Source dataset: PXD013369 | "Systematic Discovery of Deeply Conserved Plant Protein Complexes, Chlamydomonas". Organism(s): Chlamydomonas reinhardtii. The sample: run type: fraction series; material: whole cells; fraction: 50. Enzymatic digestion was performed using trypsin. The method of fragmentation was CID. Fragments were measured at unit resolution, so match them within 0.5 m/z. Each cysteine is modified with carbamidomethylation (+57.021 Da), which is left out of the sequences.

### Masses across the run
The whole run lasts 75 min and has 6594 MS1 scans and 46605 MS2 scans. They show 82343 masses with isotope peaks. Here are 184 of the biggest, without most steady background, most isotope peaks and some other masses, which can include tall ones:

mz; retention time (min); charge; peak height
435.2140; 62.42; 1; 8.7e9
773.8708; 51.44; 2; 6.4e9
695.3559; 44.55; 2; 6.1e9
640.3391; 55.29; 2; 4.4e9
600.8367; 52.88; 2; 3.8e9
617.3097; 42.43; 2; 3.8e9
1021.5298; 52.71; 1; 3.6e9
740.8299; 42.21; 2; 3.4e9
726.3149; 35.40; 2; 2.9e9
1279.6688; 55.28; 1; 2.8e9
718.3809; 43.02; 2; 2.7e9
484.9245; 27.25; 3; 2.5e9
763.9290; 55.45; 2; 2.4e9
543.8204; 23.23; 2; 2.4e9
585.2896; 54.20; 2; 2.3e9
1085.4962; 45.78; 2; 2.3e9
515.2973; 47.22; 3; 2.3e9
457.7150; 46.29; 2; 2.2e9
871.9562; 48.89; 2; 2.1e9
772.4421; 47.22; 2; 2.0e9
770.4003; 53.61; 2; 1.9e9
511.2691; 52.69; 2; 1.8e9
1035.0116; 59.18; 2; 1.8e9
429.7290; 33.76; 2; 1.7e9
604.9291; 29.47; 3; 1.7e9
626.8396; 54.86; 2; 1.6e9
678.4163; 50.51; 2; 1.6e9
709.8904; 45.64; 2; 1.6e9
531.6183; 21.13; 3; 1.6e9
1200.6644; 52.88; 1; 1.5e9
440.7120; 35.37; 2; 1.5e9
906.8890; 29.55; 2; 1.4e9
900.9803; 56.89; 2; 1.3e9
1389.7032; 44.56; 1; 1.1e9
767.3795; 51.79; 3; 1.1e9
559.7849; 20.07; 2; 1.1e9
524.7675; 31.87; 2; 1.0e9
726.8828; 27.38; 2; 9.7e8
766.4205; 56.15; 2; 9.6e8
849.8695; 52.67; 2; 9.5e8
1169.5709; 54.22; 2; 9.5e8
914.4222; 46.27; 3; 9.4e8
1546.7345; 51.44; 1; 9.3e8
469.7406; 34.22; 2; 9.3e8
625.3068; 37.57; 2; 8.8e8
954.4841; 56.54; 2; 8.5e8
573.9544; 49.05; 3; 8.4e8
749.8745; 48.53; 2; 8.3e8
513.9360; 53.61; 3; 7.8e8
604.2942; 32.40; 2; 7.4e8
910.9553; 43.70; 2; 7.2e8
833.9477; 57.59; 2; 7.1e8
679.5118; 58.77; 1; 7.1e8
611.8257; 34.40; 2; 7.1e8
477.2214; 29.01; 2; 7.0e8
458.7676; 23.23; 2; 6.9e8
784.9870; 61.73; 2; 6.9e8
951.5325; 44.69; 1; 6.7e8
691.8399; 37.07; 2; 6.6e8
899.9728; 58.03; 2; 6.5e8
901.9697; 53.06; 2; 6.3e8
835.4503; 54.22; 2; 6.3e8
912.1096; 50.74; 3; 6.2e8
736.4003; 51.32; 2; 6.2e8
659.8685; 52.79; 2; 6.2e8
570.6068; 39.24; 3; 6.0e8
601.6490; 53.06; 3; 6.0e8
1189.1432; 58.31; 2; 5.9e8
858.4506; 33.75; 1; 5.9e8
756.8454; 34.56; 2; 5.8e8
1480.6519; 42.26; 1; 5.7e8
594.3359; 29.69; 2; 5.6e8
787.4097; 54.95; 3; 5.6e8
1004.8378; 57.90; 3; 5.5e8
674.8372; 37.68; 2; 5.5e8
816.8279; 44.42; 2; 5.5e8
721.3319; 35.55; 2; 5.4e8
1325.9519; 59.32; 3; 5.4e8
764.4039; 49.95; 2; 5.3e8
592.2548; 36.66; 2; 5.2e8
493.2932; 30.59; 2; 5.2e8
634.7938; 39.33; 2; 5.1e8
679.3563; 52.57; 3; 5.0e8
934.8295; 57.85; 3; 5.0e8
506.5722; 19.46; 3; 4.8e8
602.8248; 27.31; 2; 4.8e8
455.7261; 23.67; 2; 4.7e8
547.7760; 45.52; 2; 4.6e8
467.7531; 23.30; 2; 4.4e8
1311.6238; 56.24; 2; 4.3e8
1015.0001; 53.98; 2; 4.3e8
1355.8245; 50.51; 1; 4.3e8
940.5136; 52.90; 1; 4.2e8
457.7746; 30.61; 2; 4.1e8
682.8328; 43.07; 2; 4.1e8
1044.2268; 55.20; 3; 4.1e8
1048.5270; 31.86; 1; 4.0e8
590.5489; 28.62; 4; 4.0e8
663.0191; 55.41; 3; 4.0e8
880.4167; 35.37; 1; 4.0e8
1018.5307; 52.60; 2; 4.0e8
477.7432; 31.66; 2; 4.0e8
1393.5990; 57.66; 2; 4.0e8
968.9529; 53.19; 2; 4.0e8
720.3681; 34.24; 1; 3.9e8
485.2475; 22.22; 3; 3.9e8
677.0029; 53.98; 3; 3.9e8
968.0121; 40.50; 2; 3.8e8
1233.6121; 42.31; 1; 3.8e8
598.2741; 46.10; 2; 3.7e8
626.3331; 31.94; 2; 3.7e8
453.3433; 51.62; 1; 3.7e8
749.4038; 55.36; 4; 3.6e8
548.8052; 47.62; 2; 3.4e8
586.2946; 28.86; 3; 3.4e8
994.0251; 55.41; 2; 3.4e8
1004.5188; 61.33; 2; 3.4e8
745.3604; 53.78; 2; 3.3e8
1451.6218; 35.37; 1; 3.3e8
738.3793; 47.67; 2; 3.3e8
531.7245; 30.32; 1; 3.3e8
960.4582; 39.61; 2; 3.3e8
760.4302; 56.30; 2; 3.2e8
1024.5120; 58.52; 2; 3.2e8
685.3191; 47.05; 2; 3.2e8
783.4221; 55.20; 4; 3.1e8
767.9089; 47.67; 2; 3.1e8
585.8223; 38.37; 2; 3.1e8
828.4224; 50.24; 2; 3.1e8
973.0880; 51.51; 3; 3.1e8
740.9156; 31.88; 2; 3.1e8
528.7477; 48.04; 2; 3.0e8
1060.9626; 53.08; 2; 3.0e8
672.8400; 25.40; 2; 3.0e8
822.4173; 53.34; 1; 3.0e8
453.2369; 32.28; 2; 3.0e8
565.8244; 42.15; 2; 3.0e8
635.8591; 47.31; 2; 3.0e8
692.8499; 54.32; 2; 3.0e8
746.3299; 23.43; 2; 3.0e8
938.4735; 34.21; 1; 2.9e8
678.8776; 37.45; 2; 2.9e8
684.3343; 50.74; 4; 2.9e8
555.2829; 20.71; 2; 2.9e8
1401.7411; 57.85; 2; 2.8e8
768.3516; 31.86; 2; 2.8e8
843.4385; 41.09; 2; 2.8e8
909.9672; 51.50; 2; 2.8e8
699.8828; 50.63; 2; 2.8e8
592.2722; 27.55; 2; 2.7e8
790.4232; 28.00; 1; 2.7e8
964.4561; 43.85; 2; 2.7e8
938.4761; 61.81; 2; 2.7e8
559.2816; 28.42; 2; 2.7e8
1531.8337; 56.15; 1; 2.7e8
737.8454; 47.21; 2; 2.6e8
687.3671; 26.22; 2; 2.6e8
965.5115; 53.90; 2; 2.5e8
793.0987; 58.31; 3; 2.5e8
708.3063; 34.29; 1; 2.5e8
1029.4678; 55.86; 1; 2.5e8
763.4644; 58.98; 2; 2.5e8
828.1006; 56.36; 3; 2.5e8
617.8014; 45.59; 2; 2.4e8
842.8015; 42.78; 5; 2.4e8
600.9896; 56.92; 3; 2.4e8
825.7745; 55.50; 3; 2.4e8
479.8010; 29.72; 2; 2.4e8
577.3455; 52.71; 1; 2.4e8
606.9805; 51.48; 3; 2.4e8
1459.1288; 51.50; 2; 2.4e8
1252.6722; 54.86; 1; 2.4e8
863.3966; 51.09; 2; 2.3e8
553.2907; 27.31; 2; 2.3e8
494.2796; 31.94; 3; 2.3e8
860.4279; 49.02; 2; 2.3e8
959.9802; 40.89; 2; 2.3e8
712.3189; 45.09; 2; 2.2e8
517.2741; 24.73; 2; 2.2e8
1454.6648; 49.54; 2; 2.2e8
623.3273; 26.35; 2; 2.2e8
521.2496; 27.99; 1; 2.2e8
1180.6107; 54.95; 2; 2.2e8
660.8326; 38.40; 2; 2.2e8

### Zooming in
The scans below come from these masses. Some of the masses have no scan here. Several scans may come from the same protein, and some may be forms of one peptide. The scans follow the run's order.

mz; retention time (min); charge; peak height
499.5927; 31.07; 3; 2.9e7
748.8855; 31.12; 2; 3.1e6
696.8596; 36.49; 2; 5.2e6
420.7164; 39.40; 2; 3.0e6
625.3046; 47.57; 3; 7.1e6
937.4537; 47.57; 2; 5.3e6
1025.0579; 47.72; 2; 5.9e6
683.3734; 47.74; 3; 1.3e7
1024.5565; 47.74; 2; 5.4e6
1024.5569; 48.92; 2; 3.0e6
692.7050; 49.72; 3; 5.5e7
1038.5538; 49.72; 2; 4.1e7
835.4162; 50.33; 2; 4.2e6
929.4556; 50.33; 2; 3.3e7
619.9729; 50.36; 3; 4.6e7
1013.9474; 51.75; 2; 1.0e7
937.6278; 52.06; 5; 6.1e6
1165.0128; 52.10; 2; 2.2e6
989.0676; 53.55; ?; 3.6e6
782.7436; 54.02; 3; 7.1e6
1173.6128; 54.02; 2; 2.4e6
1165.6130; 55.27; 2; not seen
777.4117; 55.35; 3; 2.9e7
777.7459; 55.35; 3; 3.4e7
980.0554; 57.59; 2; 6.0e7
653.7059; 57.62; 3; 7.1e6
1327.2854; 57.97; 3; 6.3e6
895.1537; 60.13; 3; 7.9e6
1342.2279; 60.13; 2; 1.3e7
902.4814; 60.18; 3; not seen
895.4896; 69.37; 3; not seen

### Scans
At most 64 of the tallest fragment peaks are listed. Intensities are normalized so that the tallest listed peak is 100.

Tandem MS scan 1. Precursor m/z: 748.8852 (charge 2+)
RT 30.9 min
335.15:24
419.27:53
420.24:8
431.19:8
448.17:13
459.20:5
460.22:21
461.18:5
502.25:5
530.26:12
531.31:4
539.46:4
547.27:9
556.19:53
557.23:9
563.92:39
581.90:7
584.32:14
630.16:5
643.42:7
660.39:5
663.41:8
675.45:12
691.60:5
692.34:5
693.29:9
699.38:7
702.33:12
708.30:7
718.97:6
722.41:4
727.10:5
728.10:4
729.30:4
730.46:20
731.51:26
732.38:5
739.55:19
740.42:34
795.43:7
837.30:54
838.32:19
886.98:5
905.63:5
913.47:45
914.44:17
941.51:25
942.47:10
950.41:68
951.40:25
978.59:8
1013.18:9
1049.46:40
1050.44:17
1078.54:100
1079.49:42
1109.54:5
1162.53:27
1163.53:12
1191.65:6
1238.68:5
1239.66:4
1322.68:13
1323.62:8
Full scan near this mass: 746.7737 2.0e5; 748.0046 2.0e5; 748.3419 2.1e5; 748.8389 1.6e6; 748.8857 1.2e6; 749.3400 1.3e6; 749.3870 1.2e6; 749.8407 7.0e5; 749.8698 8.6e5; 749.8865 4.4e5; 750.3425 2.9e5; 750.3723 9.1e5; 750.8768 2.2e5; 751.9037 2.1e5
Suggested sequence: IQEGRPNPADLMR
Assignment confidence: secure, 99%
Lower-ranked matches: none
What each peak is: b10 = 1078.54, y3 = 419.27, y8 = 913.47, b10 M+1 = 1079.49, y10(2+) = 563.92, y8 M+1 = 914.44, b5 = 584.32, b12 = 1322.68, y6 = 702.33, b12 M+1 = 1323.62, y3 M+1 = 420.24, b6-18 = 663.41, b7 = 795.43, b11 = 1191.65, y11-17 = 1238.68, y10-17 = 1109.54, y12(2+) = 692.34, y11-17 M+1 = 1239.66

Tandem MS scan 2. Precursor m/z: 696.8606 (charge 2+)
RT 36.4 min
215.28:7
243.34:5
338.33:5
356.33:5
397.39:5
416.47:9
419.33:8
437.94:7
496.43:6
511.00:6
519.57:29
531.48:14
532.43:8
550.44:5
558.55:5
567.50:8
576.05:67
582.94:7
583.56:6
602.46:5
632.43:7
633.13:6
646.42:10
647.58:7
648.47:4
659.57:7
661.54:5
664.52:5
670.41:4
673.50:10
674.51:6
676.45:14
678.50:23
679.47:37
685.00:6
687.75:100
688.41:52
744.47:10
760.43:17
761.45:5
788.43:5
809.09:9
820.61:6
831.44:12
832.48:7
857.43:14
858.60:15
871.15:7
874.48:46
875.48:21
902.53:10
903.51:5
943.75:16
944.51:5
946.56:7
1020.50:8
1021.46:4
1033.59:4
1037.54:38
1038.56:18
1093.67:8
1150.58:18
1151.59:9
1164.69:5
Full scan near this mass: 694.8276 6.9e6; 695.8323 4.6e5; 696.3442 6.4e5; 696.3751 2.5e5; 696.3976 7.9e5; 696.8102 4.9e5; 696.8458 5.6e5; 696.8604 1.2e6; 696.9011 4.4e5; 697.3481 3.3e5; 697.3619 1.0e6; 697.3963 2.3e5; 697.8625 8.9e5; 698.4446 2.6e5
Suggested sequence: EILYNNDDLKR
Assignment confidence: secure, 99%
Lower-ranked matches: none
What each peak is: precursor-18(2+) = 687.75, y9(2+) = 576.05, y7 = 874.48, y8 = 1037.54, y8(2+) = 519.57, y7 M+1 = 875.48, y9 = 1150.58, y8 M+1 = 1038.56, y6 = 760.43, y4 = 531.48, y7-17 = 857.43, y5 = 646.42, y3 = 416.47, y9 M+1 = 1151.59, y8-17 = 1020.50, y7(2+) = 437.94, y10(2+) = 632.43, a2 = 215.28, b3 = 356.33, b3-18 = 338.33, y6 M+1 = 761.45, y8-17 M+1 = 1021.46

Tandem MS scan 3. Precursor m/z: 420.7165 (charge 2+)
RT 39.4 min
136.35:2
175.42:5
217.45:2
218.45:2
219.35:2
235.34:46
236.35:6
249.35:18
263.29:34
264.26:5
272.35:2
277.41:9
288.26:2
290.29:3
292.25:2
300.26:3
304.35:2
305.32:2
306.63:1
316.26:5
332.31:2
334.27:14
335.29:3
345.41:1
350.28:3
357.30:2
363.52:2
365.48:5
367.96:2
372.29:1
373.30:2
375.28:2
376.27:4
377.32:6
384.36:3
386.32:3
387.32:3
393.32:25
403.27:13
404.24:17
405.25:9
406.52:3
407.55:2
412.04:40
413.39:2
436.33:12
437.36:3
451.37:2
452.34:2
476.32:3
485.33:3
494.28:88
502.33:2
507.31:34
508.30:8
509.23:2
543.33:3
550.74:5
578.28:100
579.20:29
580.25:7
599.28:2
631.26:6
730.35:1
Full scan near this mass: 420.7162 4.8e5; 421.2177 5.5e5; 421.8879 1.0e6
Suggested sequence: DFAAAFAK
Assignment confidence: secure, 99%
Lower-ranked matches: none
What each peak is: y6 = 578.28, a2 = 235.34, precursor-18(2+) = 412.04, b2 = 263.29, y5 = 507.31, y6 M+1 = 579.20, b3 = 334.27, y4 = 436.33, y5 M+1 = 508.30, y3 = 365.48, b3-18 = 316.26, y4 M+1 = 437.36, b5 = 476.32

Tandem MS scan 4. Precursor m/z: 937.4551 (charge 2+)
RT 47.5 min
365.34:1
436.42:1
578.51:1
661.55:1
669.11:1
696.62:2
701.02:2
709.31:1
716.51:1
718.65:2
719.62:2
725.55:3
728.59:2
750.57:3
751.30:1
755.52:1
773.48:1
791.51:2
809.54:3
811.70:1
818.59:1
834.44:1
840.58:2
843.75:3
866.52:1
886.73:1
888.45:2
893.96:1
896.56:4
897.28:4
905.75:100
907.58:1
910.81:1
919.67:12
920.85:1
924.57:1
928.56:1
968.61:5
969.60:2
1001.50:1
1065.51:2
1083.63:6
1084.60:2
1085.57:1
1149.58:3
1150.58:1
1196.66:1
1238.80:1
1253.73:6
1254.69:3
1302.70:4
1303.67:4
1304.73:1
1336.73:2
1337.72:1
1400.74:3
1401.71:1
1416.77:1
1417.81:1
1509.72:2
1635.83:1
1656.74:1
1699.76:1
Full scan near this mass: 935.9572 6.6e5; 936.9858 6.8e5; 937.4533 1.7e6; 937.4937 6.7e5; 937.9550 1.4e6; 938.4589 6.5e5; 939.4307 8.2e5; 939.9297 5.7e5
Suggested sequence: STGEVM(ox)GIDKDFAAAFAK
Assignment confidence: secure, 99%
Lower-ranked matches: none
What each peak is: y10 = 1083.63, y12 = 1253.73, y9 = 968.61, y7 = 725.55, y12 M+1 = 1254.69, y13 = 1400.74, y14(2+) = 750.57, y16(2+) = 843.75, b11 = 1149.58, y8 = 840.58, y10 M+1 = 1084.60, y9 M+1 = 969.60, y13 M+1 = 1401.71, y3 = 365.34, b11 M+1 = 1150.58

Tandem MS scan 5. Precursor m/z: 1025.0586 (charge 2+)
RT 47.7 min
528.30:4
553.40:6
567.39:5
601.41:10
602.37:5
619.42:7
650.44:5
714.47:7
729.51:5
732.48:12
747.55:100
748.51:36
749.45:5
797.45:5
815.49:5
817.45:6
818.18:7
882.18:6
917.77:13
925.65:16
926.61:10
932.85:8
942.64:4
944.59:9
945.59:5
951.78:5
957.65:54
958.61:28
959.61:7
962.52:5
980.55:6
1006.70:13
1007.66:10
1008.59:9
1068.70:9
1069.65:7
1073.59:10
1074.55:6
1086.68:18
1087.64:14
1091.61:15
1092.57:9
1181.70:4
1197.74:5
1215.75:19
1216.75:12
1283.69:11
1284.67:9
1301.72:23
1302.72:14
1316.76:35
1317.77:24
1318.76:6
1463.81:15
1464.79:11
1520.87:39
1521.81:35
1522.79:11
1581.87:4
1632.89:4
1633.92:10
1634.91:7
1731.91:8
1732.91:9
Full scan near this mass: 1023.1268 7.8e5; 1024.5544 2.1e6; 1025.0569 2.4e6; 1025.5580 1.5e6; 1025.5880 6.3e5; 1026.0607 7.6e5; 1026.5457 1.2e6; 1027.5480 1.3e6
Suggested sequence: TLAEIGFTEEPIPPHVAVK at M+1
Assignment confidence: secure, 99%
Lower-ranked matches: none
What each peak is: y7 = 747.55, y9 = 957.65, y14 = 1520.87, y7 M+1 = 748.51, y14 M+1 = 1521.81, y12 = 1316.76, y9 M+1 = 958.61, y12 M+1 = 1317.77, b12 = 1301.72, y11 = 1215.75, y10 = 1086.68, y13 = 1463.81, b10 = 1091.61, b12 M+1 = 1302.72, y10 M+1 = 1087.64, y17(2+) = 917.77, b7 = 732.48, y11 M+1 = 1216.75, y13 M+1 = 1464.79, b12-18 = 1283.69, y15 = 1633.92, b10-18 = 1073.59, b9-18 = 944.59, b10 M+1 = 1092.57, y10-18 = 1068.70, b12-18 M+1 = 1284.67, b16 M+1 = 1732.91, b16 = 1731.91, b7-18 = 714.47, y15 M+1 = 1634.91, y16(2+) = 882.18, y5 = 553.40, b8-18 = 815.49, b9 = 962.52, y6 = 650.44, y7-18 = 729.51, b9-18 M+1 = 945.59, y11-18 = 1197.74, b6-18 = 567.39, b5 = 528.30, b15 = 1632.89

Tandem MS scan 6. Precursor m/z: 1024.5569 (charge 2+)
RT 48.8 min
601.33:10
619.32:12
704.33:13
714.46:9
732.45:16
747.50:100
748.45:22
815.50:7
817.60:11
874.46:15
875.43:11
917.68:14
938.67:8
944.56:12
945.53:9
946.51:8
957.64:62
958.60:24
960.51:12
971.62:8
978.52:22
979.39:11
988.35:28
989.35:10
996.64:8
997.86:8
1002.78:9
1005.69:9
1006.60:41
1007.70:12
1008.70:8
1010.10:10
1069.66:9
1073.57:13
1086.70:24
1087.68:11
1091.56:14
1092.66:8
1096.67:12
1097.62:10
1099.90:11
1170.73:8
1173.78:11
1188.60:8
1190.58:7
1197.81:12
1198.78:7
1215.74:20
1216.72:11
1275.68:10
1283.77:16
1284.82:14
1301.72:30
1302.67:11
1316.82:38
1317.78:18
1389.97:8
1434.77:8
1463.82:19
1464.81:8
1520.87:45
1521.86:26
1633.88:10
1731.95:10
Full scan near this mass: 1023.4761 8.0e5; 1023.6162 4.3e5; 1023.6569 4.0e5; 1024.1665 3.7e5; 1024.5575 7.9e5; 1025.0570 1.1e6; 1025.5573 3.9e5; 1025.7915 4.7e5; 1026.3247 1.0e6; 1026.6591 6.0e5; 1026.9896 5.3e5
Suggested sequence: TLAEIGFTEEPIPPHVAVK
Assignment confidence: secure, 99%
Lower-ranked matches: none
What each peak is: y7 = 747.50, y9 = 957.64, y14 = 1520.87, y12 = 1316.82, b12 = 1301.72, y14 M+1 = 1521.86, y9 M+1 = 958.60, y10 = 1086.70, y7 M+1 = 748.45, y11 = 1215.74, y13 = 1463.82, y12 M+1 = 1317.78, b12-18 = 1283.77, b7 = 732.45, b10 = 1091.56, y17(2+) = 917.68, b12-18 M+1 = 1284.82, b10-18 = 1073.57, b9-18 = 944.56, y15(2+) = 817.60, y11 M+1 = 1216.72, y10 M+1 = 1087.68, b12 M+1 = 1302.67, y15 = 1633.88, b16 = 1731.95, y10-17 = 1069.66, b9-18 M+1 = 945.53, b7-18 = 714.46, b10 M+1 = 1092.66, y13 M+1 = 1464.81, b11-18 = 1170.73, b11 = 1188.60, b8-18 = 815.50

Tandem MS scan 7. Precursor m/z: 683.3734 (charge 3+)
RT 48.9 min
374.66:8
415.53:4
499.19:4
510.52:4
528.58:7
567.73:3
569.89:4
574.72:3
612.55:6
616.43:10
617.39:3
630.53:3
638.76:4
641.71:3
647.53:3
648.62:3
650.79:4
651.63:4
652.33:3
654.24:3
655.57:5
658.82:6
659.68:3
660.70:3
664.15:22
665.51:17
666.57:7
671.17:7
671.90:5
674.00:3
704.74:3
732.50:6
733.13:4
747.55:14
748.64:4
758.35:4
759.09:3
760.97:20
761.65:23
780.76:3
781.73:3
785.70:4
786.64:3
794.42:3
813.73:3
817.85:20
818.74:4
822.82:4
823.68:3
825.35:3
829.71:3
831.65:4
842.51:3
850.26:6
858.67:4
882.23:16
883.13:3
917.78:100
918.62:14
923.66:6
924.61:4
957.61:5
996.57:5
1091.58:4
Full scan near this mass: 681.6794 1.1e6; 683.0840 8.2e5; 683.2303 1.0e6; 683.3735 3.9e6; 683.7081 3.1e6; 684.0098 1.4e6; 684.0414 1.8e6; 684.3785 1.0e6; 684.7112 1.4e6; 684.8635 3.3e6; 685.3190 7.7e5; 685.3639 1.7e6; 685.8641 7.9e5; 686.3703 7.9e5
Same neutral mass as scan 6, at another charge and at about the same time. Shared peaks include that scan's b10, y7, y9, y15(2+) and y17(2+).
Suggested sequence: TLAEIGFTEEPIPPHVAVK
Assignment confidence: probable, 90%
Lower-ranked matches: none
What each peak is: y17(2+) = 917.78, y15(2+) = 817.85, y14(2+) = 760.97, y16(2+) = 882.23, y7 = 747.55, y7(2+) = 374.66, y9 = 957.61, b10 = 1091.58

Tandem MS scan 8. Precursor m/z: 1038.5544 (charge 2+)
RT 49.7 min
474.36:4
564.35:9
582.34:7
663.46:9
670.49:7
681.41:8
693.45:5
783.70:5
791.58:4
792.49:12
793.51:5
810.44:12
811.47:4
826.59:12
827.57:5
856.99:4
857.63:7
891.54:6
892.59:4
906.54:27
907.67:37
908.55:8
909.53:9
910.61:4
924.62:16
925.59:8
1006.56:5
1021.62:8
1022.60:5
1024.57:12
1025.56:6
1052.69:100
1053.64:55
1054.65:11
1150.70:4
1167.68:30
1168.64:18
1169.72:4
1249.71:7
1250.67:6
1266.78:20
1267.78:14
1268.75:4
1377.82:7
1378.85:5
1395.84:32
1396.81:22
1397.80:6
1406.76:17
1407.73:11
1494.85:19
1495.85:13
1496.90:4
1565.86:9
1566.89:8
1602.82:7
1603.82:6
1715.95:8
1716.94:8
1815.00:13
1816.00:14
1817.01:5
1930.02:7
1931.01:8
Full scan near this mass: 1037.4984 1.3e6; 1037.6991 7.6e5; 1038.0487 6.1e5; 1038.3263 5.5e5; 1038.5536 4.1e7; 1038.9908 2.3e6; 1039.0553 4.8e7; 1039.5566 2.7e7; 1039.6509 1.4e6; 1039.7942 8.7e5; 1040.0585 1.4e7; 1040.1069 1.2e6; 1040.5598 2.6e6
Suggested sequence: YVTFAVEVDPERPVLVDK
Assignment confidence: secure, 99%
Lower-ranked matches: none
What each peak is: y9 = 1052.69, y9 M+1 = 1053.64, y16(2+) = 907.67, y12 = 1395.84, y10 = 1167.68, y12 M+1 = 1396.81, y11 = 1266.78, y13 = 1494.85, y10 M+1 = 1168.64, b12 = 1406.76, y11 M+1 = 1267.78, b16 M+1 = 1816.00, y13 M+1 = 1495.85, b16 = 1815.00, b7-18 = 792.49, b9 = 1024.57, y7 = 826.59, b7 = 810.44, b12 M+1 = 1407.73, b8 = 909.53, b6-18 = 663.46, b5-18 = 564.35, y14 = 1565.86, b6 = 681.41, b17 M+1 = 1931.01, y14 M+1 = 1566.89, b15 M+1 = 1716.94, b15 = 1715.95, y6 = 670.49, b17 = 1930.02, b14 = 1602.82, y11-17 = 1249.71, b5 = 582.34, y12-18 = 1377.82, b14 M+1 = 1603.82, b9 M+1 = 1025.56, b11 = 1250.67, b8-18 = 891.54, y7 M+1 = 827.57, y14(2+) = 783.70, b9-18 = 1006.56, b7-18 M+1 = 793.51, b7 M+1 = 811.47, y10-17 = 1150.70, b8 M+1 = 910.61, b8-18 M+1 = 892.59, y15(2+) = 856.99, y4 = 474.36

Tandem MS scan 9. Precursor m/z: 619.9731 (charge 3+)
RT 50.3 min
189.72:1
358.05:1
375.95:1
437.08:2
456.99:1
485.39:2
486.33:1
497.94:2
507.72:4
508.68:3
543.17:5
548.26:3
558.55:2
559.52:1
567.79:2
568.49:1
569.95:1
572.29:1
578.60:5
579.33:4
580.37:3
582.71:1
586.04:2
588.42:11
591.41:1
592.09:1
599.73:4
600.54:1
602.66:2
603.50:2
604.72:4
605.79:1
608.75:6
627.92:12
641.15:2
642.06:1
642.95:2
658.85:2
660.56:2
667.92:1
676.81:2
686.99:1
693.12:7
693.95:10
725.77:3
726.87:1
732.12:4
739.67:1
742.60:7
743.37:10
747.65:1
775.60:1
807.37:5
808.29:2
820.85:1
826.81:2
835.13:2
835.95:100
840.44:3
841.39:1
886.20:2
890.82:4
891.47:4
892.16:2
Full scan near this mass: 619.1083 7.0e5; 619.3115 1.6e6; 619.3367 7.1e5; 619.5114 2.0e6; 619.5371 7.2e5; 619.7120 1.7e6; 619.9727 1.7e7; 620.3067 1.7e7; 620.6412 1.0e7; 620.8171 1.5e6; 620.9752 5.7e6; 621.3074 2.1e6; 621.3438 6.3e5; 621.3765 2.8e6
Suggested sequence: STGEVMGIDKDFAAAFAK
Assignment confidence: probable, 90%
Lower-ranked matches: none
What each peak is: y13(2+) = 693.12, y14(2+) = 742.60, y6 = 578.60, y15(2+) = 807.37, b9 = 890.82, y5 = 507.72, y7 = 725.77, y7 M+1 = 726.87

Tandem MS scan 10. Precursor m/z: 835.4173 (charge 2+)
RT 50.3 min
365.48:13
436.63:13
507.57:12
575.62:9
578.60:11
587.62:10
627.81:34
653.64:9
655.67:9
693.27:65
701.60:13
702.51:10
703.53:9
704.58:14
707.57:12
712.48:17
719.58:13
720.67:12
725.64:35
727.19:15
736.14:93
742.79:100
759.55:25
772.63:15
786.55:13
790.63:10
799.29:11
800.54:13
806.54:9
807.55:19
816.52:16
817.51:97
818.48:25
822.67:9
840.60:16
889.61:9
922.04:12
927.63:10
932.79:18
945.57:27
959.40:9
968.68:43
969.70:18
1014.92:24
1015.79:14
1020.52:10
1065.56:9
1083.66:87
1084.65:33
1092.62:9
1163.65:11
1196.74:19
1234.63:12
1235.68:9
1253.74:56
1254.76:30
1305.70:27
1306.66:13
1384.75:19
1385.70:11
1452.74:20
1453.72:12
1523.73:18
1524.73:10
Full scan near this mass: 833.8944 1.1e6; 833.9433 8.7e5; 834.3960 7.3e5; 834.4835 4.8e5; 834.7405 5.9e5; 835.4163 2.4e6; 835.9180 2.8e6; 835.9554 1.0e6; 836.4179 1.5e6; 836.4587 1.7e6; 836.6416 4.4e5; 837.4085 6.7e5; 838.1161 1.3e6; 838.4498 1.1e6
Compared with scan 9, this peptide measures about 188.08 Da lighter. The two peak together, so the shorter may have broken off the longer in the ion source. The peaks in common include scan 9's y7, y13(2+) and y14(2+).
Suggested sequence: GEVMGIDKDFAAAFAK
Assignment confidence: secure, 99%
Lower-ranked matches: none
What each peak is: y14(2+) = 742.79, y10 = 1083.66, y13(2+) = 693.27, y12 = 1253.74, y9 = 968.68, y7 = 725.64, y12(2+) = 627.81, y10 M+1 = 1084.65, y12 M+1 = 1254.76, b13 = 1305.70, b9 = 945.57, b14 = 1452.74, y13 = 1384.75, y11 = 1196.74, y9 M+1 = 969.70, b15 = 1523.73, y8 = 840.60, b13 M+1 = 1306.66, b12 = 1234.63, y7-18 = 707.57, b14 M+1 = 1453.72, b11 = 1163.65, y13 M+1 = 1385.70, b15 M+1 = 1524.73, b9-18 = 927.63, b12 M+1 = 1235.68, b10 = 1092.62

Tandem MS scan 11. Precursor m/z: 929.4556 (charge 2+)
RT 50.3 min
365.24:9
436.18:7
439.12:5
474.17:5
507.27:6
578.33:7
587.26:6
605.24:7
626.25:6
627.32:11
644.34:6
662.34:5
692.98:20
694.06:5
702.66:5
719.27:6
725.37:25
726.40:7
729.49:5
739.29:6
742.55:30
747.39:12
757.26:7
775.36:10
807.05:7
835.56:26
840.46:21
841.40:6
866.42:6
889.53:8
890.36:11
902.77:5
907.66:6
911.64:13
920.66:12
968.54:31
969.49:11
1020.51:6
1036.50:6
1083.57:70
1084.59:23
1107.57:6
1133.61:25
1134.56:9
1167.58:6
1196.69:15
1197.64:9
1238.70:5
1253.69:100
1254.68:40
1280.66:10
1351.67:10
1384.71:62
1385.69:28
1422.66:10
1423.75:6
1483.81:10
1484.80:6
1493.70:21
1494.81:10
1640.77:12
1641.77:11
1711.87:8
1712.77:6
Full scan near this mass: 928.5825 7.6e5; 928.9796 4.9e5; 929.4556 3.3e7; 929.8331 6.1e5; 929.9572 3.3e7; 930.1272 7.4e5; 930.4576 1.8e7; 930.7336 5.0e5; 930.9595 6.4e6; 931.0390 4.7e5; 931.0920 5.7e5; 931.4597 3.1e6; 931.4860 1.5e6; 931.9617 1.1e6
Same neutral mass as scan 9, in a different charge state and at about the same time. Shared peaks include scan 9's b9, y5, y6, y7, y13(2+), y14(2+) and y15(2+).
Suggested sequence: STGEVMGIDKDFAAAFAK
Assignment confidence: secure, 99%
Lower-ranked matches: none
What each peak is: y12 = 1253.69, y10 = 1083.57, y13 = 1384.71, y12 M+1 = 1254.68, y9 = 968.54, y14(2+) = 742.55, y13 M+1 = 1385.69, y16(2+) = 835.56, y7 = 725.37, b11 = 1133.61, y10 M+1 = 1084.59, b15 = 1493.70, y8 = 840.46, y13(2+) = 692.98, y11 = 1196.69, b16 = 1640.77, precursor-18(2+) = 920.66, a8 = 747.39, y9 M+1 = 969.49, b16 M+1 = 1641.77, b9 = 890.36, y12(2+) = 627.32, b15 M+1 = 1494.81, y14 = 1483.81, b13 = 1351.67, b8 = 775.36, b12 = 1280.66, b14 = 1422.66, y3 = 365.24, y11 M+1 = 1197.64, b11 M+1 = 1134.56, b17 = 1711.87, y15(2+) = 807.05, y4 = 436.18, y7 M+1 = 726.40, b8-18 = 757.26, y6 = 578.33, b6 = 605.24, b17 M+1 = 1712.77, b6-18 = 587.26, y5 = 507.27, b7-18 = 644.34, b14 M+1 = 1423.75, y8 M+1 = 841.40, y14 M+1 = 1484.80, b5 = 474.17, b7 = 662.34

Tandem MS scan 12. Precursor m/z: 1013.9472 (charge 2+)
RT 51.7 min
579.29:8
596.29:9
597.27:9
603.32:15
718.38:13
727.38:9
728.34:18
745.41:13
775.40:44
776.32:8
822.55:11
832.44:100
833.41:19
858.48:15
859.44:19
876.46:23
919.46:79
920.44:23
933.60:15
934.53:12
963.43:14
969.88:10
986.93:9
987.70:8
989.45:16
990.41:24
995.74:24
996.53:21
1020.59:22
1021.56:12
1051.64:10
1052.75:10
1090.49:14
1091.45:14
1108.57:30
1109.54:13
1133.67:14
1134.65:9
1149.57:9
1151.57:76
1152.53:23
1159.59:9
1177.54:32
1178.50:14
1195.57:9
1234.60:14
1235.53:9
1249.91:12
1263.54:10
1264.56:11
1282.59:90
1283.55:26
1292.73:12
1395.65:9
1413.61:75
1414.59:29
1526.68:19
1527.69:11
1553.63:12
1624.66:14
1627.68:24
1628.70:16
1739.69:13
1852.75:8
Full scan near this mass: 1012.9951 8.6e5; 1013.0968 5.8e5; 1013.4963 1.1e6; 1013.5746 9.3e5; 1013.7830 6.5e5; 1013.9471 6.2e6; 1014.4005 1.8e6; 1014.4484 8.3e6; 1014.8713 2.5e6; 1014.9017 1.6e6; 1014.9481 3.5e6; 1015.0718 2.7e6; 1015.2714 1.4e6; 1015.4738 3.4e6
Suggested sequence: NGEVTLMMMTSGGDEADLR
Assignment confidence: secure, 99%
Lower-ranked matches: none
What each peak is: y8 = 832.44, y12 = 1282.59, y9 = 919.46, y11 = 1151.57, y13 = 1413.61, y7 = 775.40, b11-18 = 1177.54, b10 = 1108.57, y13 M+1 = 1414.59, y12 M+1 = 1283.55, y15 = 1627.68, b9-17 = 990.41, y11 M+1 = 1152.53, y9 M+1 = 920.44, b8 = 876.46, y10 = 1020.59, y8 M+1 = 833.41, b8-17 = 859.44, y14 = 1526.68, b7-17 = 728.34, y15 M+1 = 1628.70, b9-18 = 989.45, y5 = 603.32, b8-18 = 858.48, b16 = 1624.66, b12-18 = 1234.60, b10-17 = 1091.45, b10-18 = 1090.49, b7 = 745.41, y6 = 718.38, b17 = 1739.69, b10 M+1 = 1109.54, y10 M+1 = 1021.56, b15 = 1553.63, y14 M+1 = 1527.69, y12-18 = 1264.56, b6-18 = 596.29, b11 = 1195.57, y13-18 = 1395.65, b7-18 = 727.38, y7 M+1 = 776.32, b18 = 1852.75

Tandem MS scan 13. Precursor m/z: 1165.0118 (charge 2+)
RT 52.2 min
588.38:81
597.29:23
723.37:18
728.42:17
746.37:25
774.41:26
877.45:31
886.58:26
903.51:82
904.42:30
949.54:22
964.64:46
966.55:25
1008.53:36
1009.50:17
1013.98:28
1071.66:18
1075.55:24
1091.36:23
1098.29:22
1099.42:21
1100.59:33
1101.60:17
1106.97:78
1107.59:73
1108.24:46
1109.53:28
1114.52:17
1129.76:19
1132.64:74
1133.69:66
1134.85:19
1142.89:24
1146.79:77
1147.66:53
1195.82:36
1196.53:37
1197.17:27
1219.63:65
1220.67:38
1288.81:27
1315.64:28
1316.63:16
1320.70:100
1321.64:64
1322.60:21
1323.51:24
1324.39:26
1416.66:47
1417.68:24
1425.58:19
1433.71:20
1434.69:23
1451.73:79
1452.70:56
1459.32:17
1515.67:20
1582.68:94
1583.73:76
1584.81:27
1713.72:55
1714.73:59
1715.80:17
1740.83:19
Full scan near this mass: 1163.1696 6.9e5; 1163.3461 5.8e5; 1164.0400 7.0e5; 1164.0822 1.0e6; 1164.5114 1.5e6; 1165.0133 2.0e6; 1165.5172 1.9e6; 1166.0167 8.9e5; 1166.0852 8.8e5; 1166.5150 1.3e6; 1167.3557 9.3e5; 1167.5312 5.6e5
Suggested sequence: N(deam)GEVTLMMMTSGGDEADLRDGK at M+1
Assignment confidence: probable, 90%
Lower-ranked matches: none
What each peak is: y13 = 1320.70, y15 = 1582.68, y8 = 903.51, y5 = 588.38, y14 = 1451.73, y21(2+) = 1106.97, y15 M+1 = 1583.73, y11 = 1132.64, y11 M+1 = 1133.69, y12 = 1219.63, y13 M+1 = 1321.64, y16 M+1 = 1714.73, y14 M+1 = 1452.70, y16 = 1713.72, y18(2+) = 964.64, y12 M+1 = 1220.67, b11 = 1196.53, b9 = 1008.53, b8 = 877.45, y8 M+1 = 904.42, b10 = 1109.53, y19(2+) = 1013.98, y7 = 774.41, y8-17 = 886.58, b7 = 746.37, y10 = 1075.55, y14-17 = 1434.69, b6-18 = 597.29, y14-18 = 1433.71, b17 = 1740.83, b14 = 1425.58, b9 M+1 = 1009.50, b7-18 = 728.42, y11-18 = 1114.52

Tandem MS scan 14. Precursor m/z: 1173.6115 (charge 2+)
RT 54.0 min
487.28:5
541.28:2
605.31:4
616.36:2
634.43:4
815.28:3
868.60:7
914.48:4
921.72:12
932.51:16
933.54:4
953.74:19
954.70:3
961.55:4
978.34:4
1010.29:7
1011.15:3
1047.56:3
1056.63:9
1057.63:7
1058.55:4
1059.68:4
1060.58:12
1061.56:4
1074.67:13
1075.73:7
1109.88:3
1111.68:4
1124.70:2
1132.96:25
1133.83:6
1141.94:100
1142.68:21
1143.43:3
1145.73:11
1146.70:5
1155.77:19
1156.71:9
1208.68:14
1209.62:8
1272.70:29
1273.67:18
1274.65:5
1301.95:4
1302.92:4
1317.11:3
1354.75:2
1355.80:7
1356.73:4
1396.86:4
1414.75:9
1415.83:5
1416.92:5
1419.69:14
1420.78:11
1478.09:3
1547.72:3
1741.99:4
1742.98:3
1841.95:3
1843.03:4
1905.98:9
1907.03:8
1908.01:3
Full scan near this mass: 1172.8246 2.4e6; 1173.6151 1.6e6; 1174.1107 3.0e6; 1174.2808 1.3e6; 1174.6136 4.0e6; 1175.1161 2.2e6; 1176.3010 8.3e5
Suggested sequence: EVVLPFNKFPGADTLLGPEM(ox)R
Assignment confidence: secure, 99%
Lower-ranked matches: none
What each peak is: y12 = 1272.70, y17(2+) = 953.74, y12 M+1 = 1273.67, y8 = 932.51, y13 = 1419.69, b9 = 1074.67, y13 M+1 = 1420.78, b9-18 = 1056.63, b13 = 1414.75, y17 = 1905.98, y17 M+1 = 1907.03, b9 M+1 = 1075.73, y18(2+) = 1010.29, b13 M+1 = 1415.83, y19(2+) = 1059.68, y8 M+1 = 933.54, b13-18 = 1396.86, b16 = 1741.99, y8-18 = 914.48, y5 = 605.31, b16 M+1 = 1742.98, y9 = 1047.56, y14 = 1547.72

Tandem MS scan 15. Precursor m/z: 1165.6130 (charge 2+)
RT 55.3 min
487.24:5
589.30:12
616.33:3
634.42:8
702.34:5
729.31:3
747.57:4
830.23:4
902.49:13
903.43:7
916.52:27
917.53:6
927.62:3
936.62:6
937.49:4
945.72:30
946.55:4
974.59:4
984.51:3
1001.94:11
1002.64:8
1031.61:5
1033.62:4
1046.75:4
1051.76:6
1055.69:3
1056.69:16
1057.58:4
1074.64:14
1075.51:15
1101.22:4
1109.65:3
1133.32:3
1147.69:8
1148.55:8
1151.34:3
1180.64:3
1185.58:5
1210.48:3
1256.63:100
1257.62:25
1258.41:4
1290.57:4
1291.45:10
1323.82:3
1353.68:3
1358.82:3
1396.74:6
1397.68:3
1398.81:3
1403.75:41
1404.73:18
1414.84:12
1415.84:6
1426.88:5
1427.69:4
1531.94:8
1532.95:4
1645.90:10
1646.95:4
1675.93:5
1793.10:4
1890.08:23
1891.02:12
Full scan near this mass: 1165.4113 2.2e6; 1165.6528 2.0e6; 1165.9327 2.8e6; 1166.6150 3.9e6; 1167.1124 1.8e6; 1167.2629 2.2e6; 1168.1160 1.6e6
Compared with scan 14, the neutral mass is about 16.00 Da lighter. The peaks in common include scan 14's b9 and b13. Moved by the same mass: scan 14's y5 to 589.30, y8 to 916.52, y9 to 1031.61, y12 to 1256.63, y13 to 1403.75.
Suggested sequence: EVVLPFNKFPGADTLLGPEMR
Assignment confidence: secure, 99%
Lower-ranked matches: none
What each peak is: y12 = 1256.63, y13 = 1403.75, y17(2+) = 945.72, y8 = 916.52, y12 M+1 = 1257.62, y17 = 1890.08, y13 M+1 = 1404.73, b9-18 = 1056.69, b9 = 1074.64, b13 = 1414.84, y5 = 589.30, y17 M+1 = 1891.02, y18(2+) = 1001.94, y15 = 1645.90, y14 = 1531.94, b13 M+1 = 1415.84, y8 M+1 = 917.53, b13-18 = 1396.74, y19(2+) = 1051.76, y9 = 1031.61, a9 = 1046.75, y15 M+1 = 1646.95, y20(2+) = 1101.22, y14 M+1 = 1532.95, b8 = 927.62

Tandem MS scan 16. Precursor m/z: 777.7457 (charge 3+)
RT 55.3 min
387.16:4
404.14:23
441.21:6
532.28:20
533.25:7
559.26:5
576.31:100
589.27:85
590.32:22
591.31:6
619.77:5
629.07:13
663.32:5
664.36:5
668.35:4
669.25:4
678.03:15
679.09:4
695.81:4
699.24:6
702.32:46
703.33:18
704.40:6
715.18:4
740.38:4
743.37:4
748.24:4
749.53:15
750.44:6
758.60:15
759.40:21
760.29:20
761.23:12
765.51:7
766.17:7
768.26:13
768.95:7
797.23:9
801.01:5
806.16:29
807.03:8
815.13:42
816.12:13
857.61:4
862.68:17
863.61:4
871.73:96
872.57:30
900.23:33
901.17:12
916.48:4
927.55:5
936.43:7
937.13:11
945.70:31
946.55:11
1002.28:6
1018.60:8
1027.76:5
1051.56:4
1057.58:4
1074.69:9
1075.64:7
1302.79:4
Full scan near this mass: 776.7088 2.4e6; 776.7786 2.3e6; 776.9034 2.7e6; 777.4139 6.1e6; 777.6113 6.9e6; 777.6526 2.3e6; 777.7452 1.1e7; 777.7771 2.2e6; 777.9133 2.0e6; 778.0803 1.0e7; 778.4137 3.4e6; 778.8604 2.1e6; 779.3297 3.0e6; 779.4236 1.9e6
Suggested sequence: EVVLPFNKFPGADTLLGPEMR at M+1
Assignment confidence: secure, 99%
Lower-ranked matches: none
What each peak is: b16(2+) = 871.73, y5 = 589.27, y6 = 702.32, b15(2+) = 815.13, b17(2+) = 900.23, y17(2+) = 945.70, b15-18(2+) = 806.16, y5 M+1 = 590.32, y4 = 532.28, y6 M+1 = 703.33, b16-18(2+) = 862.68, b14-18(2+) = 749.53, b14(2+) = 758.60, y12(2+) = 629.07, b9 = 1074.69, b9 M+1 = 1075.64, y4 M+1 = 533.25, b4 = 441.21, y18(2+) = 1002.28, b8 = 927.55, y19(2+) = 1051.56, b9-17 = 1057.58, y8 = 916.48

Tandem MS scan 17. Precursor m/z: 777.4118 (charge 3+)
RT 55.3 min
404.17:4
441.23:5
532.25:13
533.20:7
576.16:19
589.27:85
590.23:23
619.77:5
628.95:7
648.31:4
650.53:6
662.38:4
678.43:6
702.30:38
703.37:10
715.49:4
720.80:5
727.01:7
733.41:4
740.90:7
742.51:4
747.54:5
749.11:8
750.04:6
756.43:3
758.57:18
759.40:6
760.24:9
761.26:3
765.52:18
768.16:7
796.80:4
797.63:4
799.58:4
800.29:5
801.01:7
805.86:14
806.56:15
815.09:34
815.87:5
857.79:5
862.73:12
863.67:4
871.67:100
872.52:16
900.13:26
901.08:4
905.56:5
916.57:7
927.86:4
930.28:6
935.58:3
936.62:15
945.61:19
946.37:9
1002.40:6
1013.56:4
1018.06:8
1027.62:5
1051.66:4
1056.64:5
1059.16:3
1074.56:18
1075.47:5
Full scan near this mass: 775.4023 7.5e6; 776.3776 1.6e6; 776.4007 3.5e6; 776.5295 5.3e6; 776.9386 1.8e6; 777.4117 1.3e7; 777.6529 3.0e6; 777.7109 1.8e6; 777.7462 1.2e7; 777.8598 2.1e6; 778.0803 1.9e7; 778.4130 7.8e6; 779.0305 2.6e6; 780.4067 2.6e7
Same neutral mass as scan 15, at another charge and at about the same time. The peaks in common include scan 15's b9, y5, y8, y17(2+) and y19(2+).
Suggested sequence: EVVLPFNKFPGADTLLGPEMR
Assignment confidence: secure, 99%
Lower-ranked matches: none
What each peak is: b16(2+) = 871.67, y5 = 589.27, y6 = 702.30, b15(2+) = 815.09, b17(2+) = 900.13, y5 M+1 = 590.23, y17(2+) = 945.61, b9 = 1074.56, b14(2+) = 758.57, y17-18(2+) = 936.62, b15-18(2+) = 805.86, y4 = 532.25, b16-18(2+) = 862.73, y6 M+1 = 703.37, y12(2+) = 628.95, y8 = 916.57, b4 = 441.23, b9 M+1 = 1075.47, y19(2+) = 1051.66

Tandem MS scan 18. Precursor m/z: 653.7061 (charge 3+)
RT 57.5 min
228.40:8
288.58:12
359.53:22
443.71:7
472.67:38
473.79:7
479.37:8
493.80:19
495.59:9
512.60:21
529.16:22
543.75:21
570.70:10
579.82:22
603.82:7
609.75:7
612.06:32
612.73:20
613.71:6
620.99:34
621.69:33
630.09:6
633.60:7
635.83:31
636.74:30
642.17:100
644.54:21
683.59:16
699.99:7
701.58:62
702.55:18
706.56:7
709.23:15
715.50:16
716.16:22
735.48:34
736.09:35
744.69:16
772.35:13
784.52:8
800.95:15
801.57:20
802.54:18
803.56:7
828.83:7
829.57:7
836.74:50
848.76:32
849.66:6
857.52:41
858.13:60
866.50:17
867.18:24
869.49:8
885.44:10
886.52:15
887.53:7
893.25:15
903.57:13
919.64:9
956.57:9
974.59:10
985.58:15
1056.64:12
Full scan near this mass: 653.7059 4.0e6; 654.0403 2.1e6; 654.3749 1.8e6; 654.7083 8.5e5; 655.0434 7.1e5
Suggested sequence: NLGNLGFGLVATTGTALALR
Assignment confidence: secure, 99%
Lower-ranked matches: none
What each peak is: y7 = 701.58, b18(2+) = 836.74, y4 = 472.67, b13-18(2+) = 620.99, y3 = 359.53, b12(2+) = 579.82, y6 = 644.54, y5 = 543.75, b5 = 512.60, y7 M+1 = 702.55, b16(2+) = 744.69, y7-18 = 683.59, b19(2+) = 893.25, b15(2+) = 709.23, y9 = 903.57, y16-18(2+) = 772.35, y2 = 288.58, b12-18(2+) = 570.70, b5-17 = 495.59, b2 = 228.40, y4 M+1 = 473.79, b13(2+) = 630.09

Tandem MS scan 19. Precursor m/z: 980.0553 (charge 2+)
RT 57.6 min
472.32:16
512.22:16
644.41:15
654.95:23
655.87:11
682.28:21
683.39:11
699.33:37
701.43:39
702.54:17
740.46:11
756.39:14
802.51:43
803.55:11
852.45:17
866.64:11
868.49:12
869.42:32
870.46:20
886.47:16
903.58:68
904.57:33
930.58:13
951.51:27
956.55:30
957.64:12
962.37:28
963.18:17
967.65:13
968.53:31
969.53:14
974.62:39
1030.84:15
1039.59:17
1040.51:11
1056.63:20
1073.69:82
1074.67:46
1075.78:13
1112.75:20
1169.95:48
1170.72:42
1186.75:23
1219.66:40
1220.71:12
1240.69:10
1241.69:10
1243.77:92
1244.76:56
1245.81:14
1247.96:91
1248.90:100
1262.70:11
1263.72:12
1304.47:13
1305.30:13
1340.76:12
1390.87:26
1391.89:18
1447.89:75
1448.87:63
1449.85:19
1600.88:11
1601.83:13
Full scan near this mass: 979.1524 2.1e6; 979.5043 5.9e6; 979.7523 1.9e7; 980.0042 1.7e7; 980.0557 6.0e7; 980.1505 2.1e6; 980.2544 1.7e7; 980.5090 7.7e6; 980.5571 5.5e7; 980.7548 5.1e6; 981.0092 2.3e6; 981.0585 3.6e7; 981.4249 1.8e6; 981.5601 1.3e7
The same neutral mass as scan 18, in a different charge state and at about the same time. The peaks in common include that scan's b5, y4, y6, y7 and y9.
Suggested sequence: NLGNLGFGLVATTGTALALR
Assignment confidence: secure, 99%
Lower-ranked matches: none
What each peak is: y13 = 1243.77, y11 = 1073.69, y15 = 1447.89, y9 = 903.58, y15 M+1 = 1448.87, y13 M+1 = 1244.76, y11 M+1 = 1074.67, y8 = 802.51, y10 = 974.62, y7 = 701.43, b7-17 = 699.33, y9 M+1 = 904.57, b9-17 = 869.42, b10-17 = 968.53, y14 = 1390.87, y12 = 1186.75, b9-17 M+1 = 870.46, b11 = 1056.63, y14 M+1 = 1391.89, b11-17 = 1039.59, y7 M+1 = 702.54, b5 = 512.22, y4 = 472.32, b9 = 886.47, y6 = 644.41, b8-17 = 756.39, b10-17 M+1 = 969.53, b17 M+1 = 1601.83, b10-18 = 967.65, b9-18 = 868.49, y8 M+1 = 803.55, y18(2+) = 866.64, b11-17 M+1 = 1040.51, b17 = 1600.88, b13-18 = 1240.69

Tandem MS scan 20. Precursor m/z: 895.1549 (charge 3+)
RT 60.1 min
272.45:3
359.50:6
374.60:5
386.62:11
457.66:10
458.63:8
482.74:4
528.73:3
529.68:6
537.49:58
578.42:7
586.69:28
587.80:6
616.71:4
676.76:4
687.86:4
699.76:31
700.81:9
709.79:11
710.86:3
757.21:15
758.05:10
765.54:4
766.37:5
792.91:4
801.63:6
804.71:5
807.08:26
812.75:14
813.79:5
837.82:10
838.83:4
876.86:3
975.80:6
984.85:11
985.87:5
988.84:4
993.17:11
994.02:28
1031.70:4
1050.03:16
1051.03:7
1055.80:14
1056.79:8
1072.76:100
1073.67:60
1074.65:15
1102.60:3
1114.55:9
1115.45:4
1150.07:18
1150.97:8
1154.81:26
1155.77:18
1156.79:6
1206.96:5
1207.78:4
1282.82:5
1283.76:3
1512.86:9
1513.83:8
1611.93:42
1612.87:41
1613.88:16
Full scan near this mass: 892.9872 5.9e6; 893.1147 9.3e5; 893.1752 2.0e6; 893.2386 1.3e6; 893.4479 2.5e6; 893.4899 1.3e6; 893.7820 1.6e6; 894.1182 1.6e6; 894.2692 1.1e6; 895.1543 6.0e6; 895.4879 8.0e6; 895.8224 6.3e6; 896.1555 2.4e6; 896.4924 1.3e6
Suggested sequence: VVGLINIQFAVQDDVPYIIEANPR
Assignment confidence: secure, 99%
Lower-ranked matches: none
What each peak is: y9 = 1072.76, y9 M+1 = 1073.67, b15 = 1611.93, b15 M+1 = 1612.87, y6 or b13(2+) = 699.76, y5 or y10(2+) = 586.69, b11 or y10-17 = 1154.81, b21(2+) = 1150.07, b19(2+) = 1050.03, b10 or y9-17 = 1055.80, y7 = 812.75, b9 = 984.85, b7 = 709.79, y3 = 386.62, b18(2+) = 993.17, b8 = 837.82, y4 = 457.66, b20(2+) = 1114.55, b14 or y13-17 = 1512.86, y8 = 975.80, b9 M+1 = 985.87, b12 = 1282.82, b22(2+) = 1206.96, y7 M+1 = 813.79, b5 = 482.74, y13(2+) = 765.54, b8 M+1 = 838.83, b7 M+1 = 710.86, b12 M+1 = 1283.76, y2 = 272.45

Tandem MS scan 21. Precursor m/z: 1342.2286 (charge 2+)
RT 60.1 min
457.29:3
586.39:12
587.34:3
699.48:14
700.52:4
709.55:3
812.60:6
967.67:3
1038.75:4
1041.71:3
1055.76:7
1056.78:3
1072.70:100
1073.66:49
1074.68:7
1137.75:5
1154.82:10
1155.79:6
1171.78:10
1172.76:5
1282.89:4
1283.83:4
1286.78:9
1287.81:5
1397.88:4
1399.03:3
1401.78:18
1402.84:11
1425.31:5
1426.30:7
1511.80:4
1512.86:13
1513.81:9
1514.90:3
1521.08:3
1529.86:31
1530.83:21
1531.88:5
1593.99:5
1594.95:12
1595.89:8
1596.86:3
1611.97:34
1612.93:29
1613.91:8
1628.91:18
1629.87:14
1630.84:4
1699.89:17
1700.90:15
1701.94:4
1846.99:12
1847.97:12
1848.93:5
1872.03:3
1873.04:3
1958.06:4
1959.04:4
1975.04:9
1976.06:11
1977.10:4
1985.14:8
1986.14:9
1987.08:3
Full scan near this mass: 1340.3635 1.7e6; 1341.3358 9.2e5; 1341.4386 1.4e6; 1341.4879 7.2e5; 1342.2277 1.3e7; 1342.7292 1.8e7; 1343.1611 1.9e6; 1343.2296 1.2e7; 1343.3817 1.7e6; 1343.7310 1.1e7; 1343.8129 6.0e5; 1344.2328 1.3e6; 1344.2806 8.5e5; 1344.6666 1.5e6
The same neutral mass as scan 20, in a different charge state and at about the same time. Shared peaks include scan 20's b7, b12, b15, y4, y7 and y9.
Suggested sequence: VVGLINIQFAVQDDVPYIIEANPR
Assignment confidence: secure, 99%
Lower-ranked matches: none
What each peak is: y9 = 1072.70, y9 M+1 = 1073.66, b15 = 1611.97, y13 = 1529.86, b15 M+1 = 1612.93, y13 M+1 = 1530.83, y12 = 1401.78, y14 = 1628.91, y15 = 1699.89, y15 M+1 = 1700.90, y6 = 699.48, y14 M+1 = 1629.87, b14 = 1512.86, y16 = 1846.99, y16 M+1 = 1847.97, b15-17 = 1594.95, y5 = 586.39, y12 M+1 = 1402.84, y17 M+1 = 1976.06, b11 = 1154.82, y10 = 1171.78, y17 = 1975.04, y11 = 1286.78, b14 M+1 = 1513.81, b18 M+1 = 1986.14, b15-17 M+1 = 1595.89, b18 = 1985.14, b10 = 1055.76, y7 = 812.60, b11 M+1 = 1155.79, y10 M+1 = 1172.76, b15-18 = 1593.99, b11-17 = 1137.75, y11 M+1 = 1287.81, y17-17 = 1958.06, b12 = 1282.89, b12 M+1 = 1283.83, b10-17 = 1038.75, y13-18 = 1511.80, y6 M+1 = 700.52, b13 = 1397.88, y17-17 M+1 = 1959.04, b17 M+1 = 1873.04, b7 = 709.55, y4 = 457.29, b13 M+1 = 1399.03, b17 = 1872.03, y5 M+1 = 587.34, b10 M+1 = 1056.78, b9-17 = 967.67

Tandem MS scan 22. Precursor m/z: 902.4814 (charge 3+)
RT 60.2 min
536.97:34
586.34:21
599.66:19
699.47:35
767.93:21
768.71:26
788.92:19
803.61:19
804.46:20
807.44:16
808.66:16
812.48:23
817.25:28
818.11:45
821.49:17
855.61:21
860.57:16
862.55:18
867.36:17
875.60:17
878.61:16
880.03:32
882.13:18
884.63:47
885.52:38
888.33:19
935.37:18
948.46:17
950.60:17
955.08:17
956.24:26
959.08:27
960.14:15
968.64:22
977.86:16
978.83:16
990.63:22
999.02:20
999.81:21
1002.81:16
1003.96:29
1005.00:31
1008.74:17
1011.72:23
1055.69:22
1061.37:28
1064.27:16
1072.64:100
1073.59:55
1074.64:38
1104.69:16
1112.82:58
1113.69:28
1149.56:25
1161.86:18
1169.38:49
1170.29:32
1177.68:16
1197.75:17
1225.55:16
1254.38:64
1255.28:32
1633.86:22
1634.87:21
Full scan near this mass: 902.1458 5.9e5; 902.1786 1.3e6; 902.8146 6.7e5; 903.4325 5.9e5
Suggested sequence: VVGLINIQFAVQDDVPYIIEANPR with a sodium ion in place of a proton (+21.982 Da); the site is not settled
Assignment confidence: uncertain, 40%
Lower-ranked matches: none
What each peak is: y9 = 1072.64, y22(2+) = 1254.38, y19(2+) = 1112.82, y9 M+1 = 1073.59, y20(2+) = 1169.38, y6 = 699.47, y9(2+) = 536.97, b18(2+) = 1003.96, y7 = 812.48, b10 or y18(2+) = 1055.69, b15 = 1633.86, y5 = 586.34, b15 M+1 = 1634.87, y17(2+) = 999.02, y16(2+) = 935.37, b15-18(2+) = 808.66, y21(2+) = 1225.55

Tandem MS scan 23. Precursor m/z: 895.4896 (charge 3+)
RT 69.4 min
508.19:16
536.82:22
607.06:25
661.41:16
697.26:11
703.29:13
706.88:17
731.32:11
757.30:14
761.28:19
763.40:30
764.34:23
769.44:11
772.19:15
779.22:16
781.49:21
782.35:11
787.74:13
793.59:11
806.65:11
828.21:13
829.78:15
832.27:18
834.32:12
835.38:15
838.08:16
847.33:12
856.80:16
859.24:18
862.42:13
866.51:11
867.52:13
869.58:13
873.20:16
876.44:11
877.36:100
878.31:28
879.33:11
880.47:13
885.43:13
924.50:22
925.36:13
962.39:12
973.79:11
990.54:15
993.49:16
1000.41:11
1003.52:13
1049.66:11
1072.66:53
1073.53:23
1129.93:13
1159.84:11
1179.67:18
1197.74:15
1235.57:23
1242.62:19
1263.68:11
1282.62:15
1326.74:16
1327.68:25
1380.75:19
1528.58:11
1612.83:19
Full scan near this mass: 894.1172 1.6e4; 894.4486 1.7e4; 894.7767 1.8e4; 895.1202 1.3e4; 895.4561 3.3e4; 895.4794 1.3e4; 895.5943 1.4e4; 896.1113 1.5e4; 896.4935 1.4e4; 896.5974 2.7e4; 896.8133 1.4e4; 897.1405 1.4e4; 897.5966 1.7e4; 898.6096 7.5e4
Suggested sequence: VVGLINIQFAVQDDVPYIIEANPR at M+1
Assignment confidence: uncertain, 50%
Lower-ranked matches: none
What each peak is: y9 = 1072.66, y9 M+1 = 1073.53, y9(2+) = 536.82, b22-18(2+) = 1197.74, b12 = 1282.62, b19(2+) = 1049.66

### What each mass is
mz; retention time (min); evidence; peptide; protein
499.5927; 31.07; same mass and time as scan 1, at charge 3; IQEGRPNPADLMR; Carbamoyl phosphate synthase arginine-specific large chain, chloroplastic (A0A2K3DGA4)
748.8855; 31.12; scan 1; IQEGRPNPADLMR; Carbamoyl phosphate synthase arginine-specific large chain, chloroplastic (A0A2K3DGA4)
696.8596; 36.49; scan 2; EILYNNDDLKR; Carbamoyl phosphate synthase arginine-specific large chain, chloroplastic (A0A2K3DGA4)
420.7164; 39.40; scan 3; DFAAAFAK; Carbamoyl phosphate synthase arginine-specific large chain, chloroplastic (A0A2K3DGA4)
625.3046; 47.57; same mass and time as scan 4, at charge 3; STGEVM(ox)GIDKDFAAAFAK; Carbamoyl phosphate synthase arginine-specific large chain, chloroplastic (A0A2K3DGA4)
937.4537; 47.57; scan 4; STGEVM(ox)GIDKDFAAAFAK; Carbamoyl phosphate synthase arginine-specific large chain, chloroplastic (A0A2K3DGA4)
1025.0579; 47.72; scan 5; TLAEIGFTEEPIPPHVAVK at M+1; Carbamoyl phosphate synthase arginine-specific large chain, chloroplastic (A0A2K3DGA4)
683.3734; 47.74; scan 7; TLAEIGFTEEPIPPHVAVK; Carbamoyl phosphate synthase arginine-specific large chain, chloroplastic (A0A2K3DGA4)
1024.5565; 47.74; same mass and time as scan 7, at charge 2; TLAEIGFTEEPIPPHVAVK; Carbamoyl phosphate synthase arginine-specific large chain, chloroplastic (A0A2K3DGA4)
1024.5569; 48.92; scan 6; TLAEIGFTEEPIPPHVAVK; Carbamoyl phosphate synthase arginine-specific large chain, chloroplastic (A0A2K3DGA4)
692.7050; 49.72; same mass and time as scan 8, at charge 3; YVTFAVEVDPERPVLVDK; Carbamoyl phosphate synthase arginine-specific large chain, chloroplastic (A0A2K3DGA4)
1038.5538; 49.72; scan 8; YVTFAVEVDPERPVLVDK; Carbamoyl phosphate synthase arginine-specific large chain, chloroplastic (A0A2K3DGA4)
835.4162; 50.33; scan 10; GEVMGIDKDFAAAFAK; Carbamoyl phosphate synthase arginine-specific large chain, chloroplastic (A0A2K3DGA4)
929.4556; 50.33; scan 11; STGEVMGIDKDFAAAFAK; Carbamoyl phosphate synthase arginine-specific large chain, chloroplastic (A0A2K3DGA4)
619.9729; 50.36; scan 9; STGEVMGIDKDFAAAFAK; Carbamoyl phosphate synthase arginine-specific large chain, chloroplastic (A0A2K3DGA4)
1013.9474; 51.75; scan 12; NGEVTLMMMTSGGDEADLR; Carbamoyl phosphate synthase arginine-specific large chain, chloroplastic (A0A2K3DGA4)
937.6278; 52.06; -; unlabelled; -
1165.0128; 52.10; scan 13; N(deam)GEVTLMMMTSGGDEADLRDGK at M+1; Carbamoyl phosphate synthase arginine-specific large chain, chloroplastic (A0A2K3DGA4)
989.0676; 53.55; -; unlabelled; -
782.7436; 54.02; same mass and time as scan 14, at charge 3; EVVLPFNKFPGADTLLGPEM(ox)R; Carbamoyl phosphate synthase arginine-specific large chain, chloroplastic (A0A2K3DGA4)
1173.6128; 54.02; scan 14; EVVLPFNKFPGADTLLGPEM(ox)R; Carbamoyl phosphate synthase arginine-specific large chain, chloroplastic (A0A2K3DGA4)
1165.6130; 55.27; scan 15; EVVLPFNKFPGADTLLGPEMR; Carbamoyl phosphate synthase arginine-specific large chain, chloroplastic (A0A2K3DGA4)
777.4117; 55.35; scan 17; EVVLPFNKFPGADTLLGPEMR; Carbamoyl phosphate synthase arginine-specific large chain, chloroplastic (A0A2K3DGA4)
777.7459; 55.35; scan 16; EVVLPFNKFPGADTLLGPEMR at M+1; Carbamoyl phosphate synthase arginine-specific large chain, chloroplastic (A0A2K3DGA4)
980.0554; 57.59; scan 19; NLGNLGFGLVATTGTALALR; Carbamoyl phosphate synthase arginine-specific large chain, chloroplastic (A0A2K3DGA4)
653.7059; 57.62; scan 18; NLGNLGFGLVATTGTALALR; Carbamoyl phosphate synthase arginine-specific large chain, chloroplastic (A0A2K3DGA4)
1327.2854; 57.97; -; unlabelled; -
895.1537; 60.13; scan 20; VVGLINIQFAVQDDVPYIIEANPR; Carbamoyl phosphate synthase arginine-specific large chain, chloroplastic (A0A2K3DGA4)
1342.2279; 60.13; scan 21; VVGLINIQFAVQDDVPYIIEANPR; Carbamoyl phosphate synthase arginine-specific large chain, chloroplastic (A0A2K3DGA4)
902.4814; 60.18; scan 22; VVGLINIQFAVQDDVPYIIEANPR and a sodium ion in place of a proton (+21.982 Da), position not fixed by the fragments (only a guess); Carbamoyl phosphate synthase arginine-specific large chain, chloroplastic (A0A2K3DGA4), if the peptide is right
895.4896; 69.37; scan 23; VVGLINIQFAVQDDVPYIIEANPR at M+1 (uncertain); Carbamoyl phosphate synthase arginine-specific large chain, chloroplastic (A0A2K3DGA4), if the peptide is right

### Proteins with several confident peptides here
- Scans 1, 2, 3, 4, 5, 6, 7, 8, 9, 10, 11, 12, 13, 14, 15, 16, 17, 18, 19, 20 and 21: 12 peptides of Carbamoyl phosphate synthase arginine-specific large chain, chloroplastic (CHLRE_08g358580v5, A0A2K3DGA4). These scans cover residues 817-845, 914-937, 965-1022, 1055-1074 and 1086-1120 of its 1177 residues. Scans 22 and 23 may belong here too.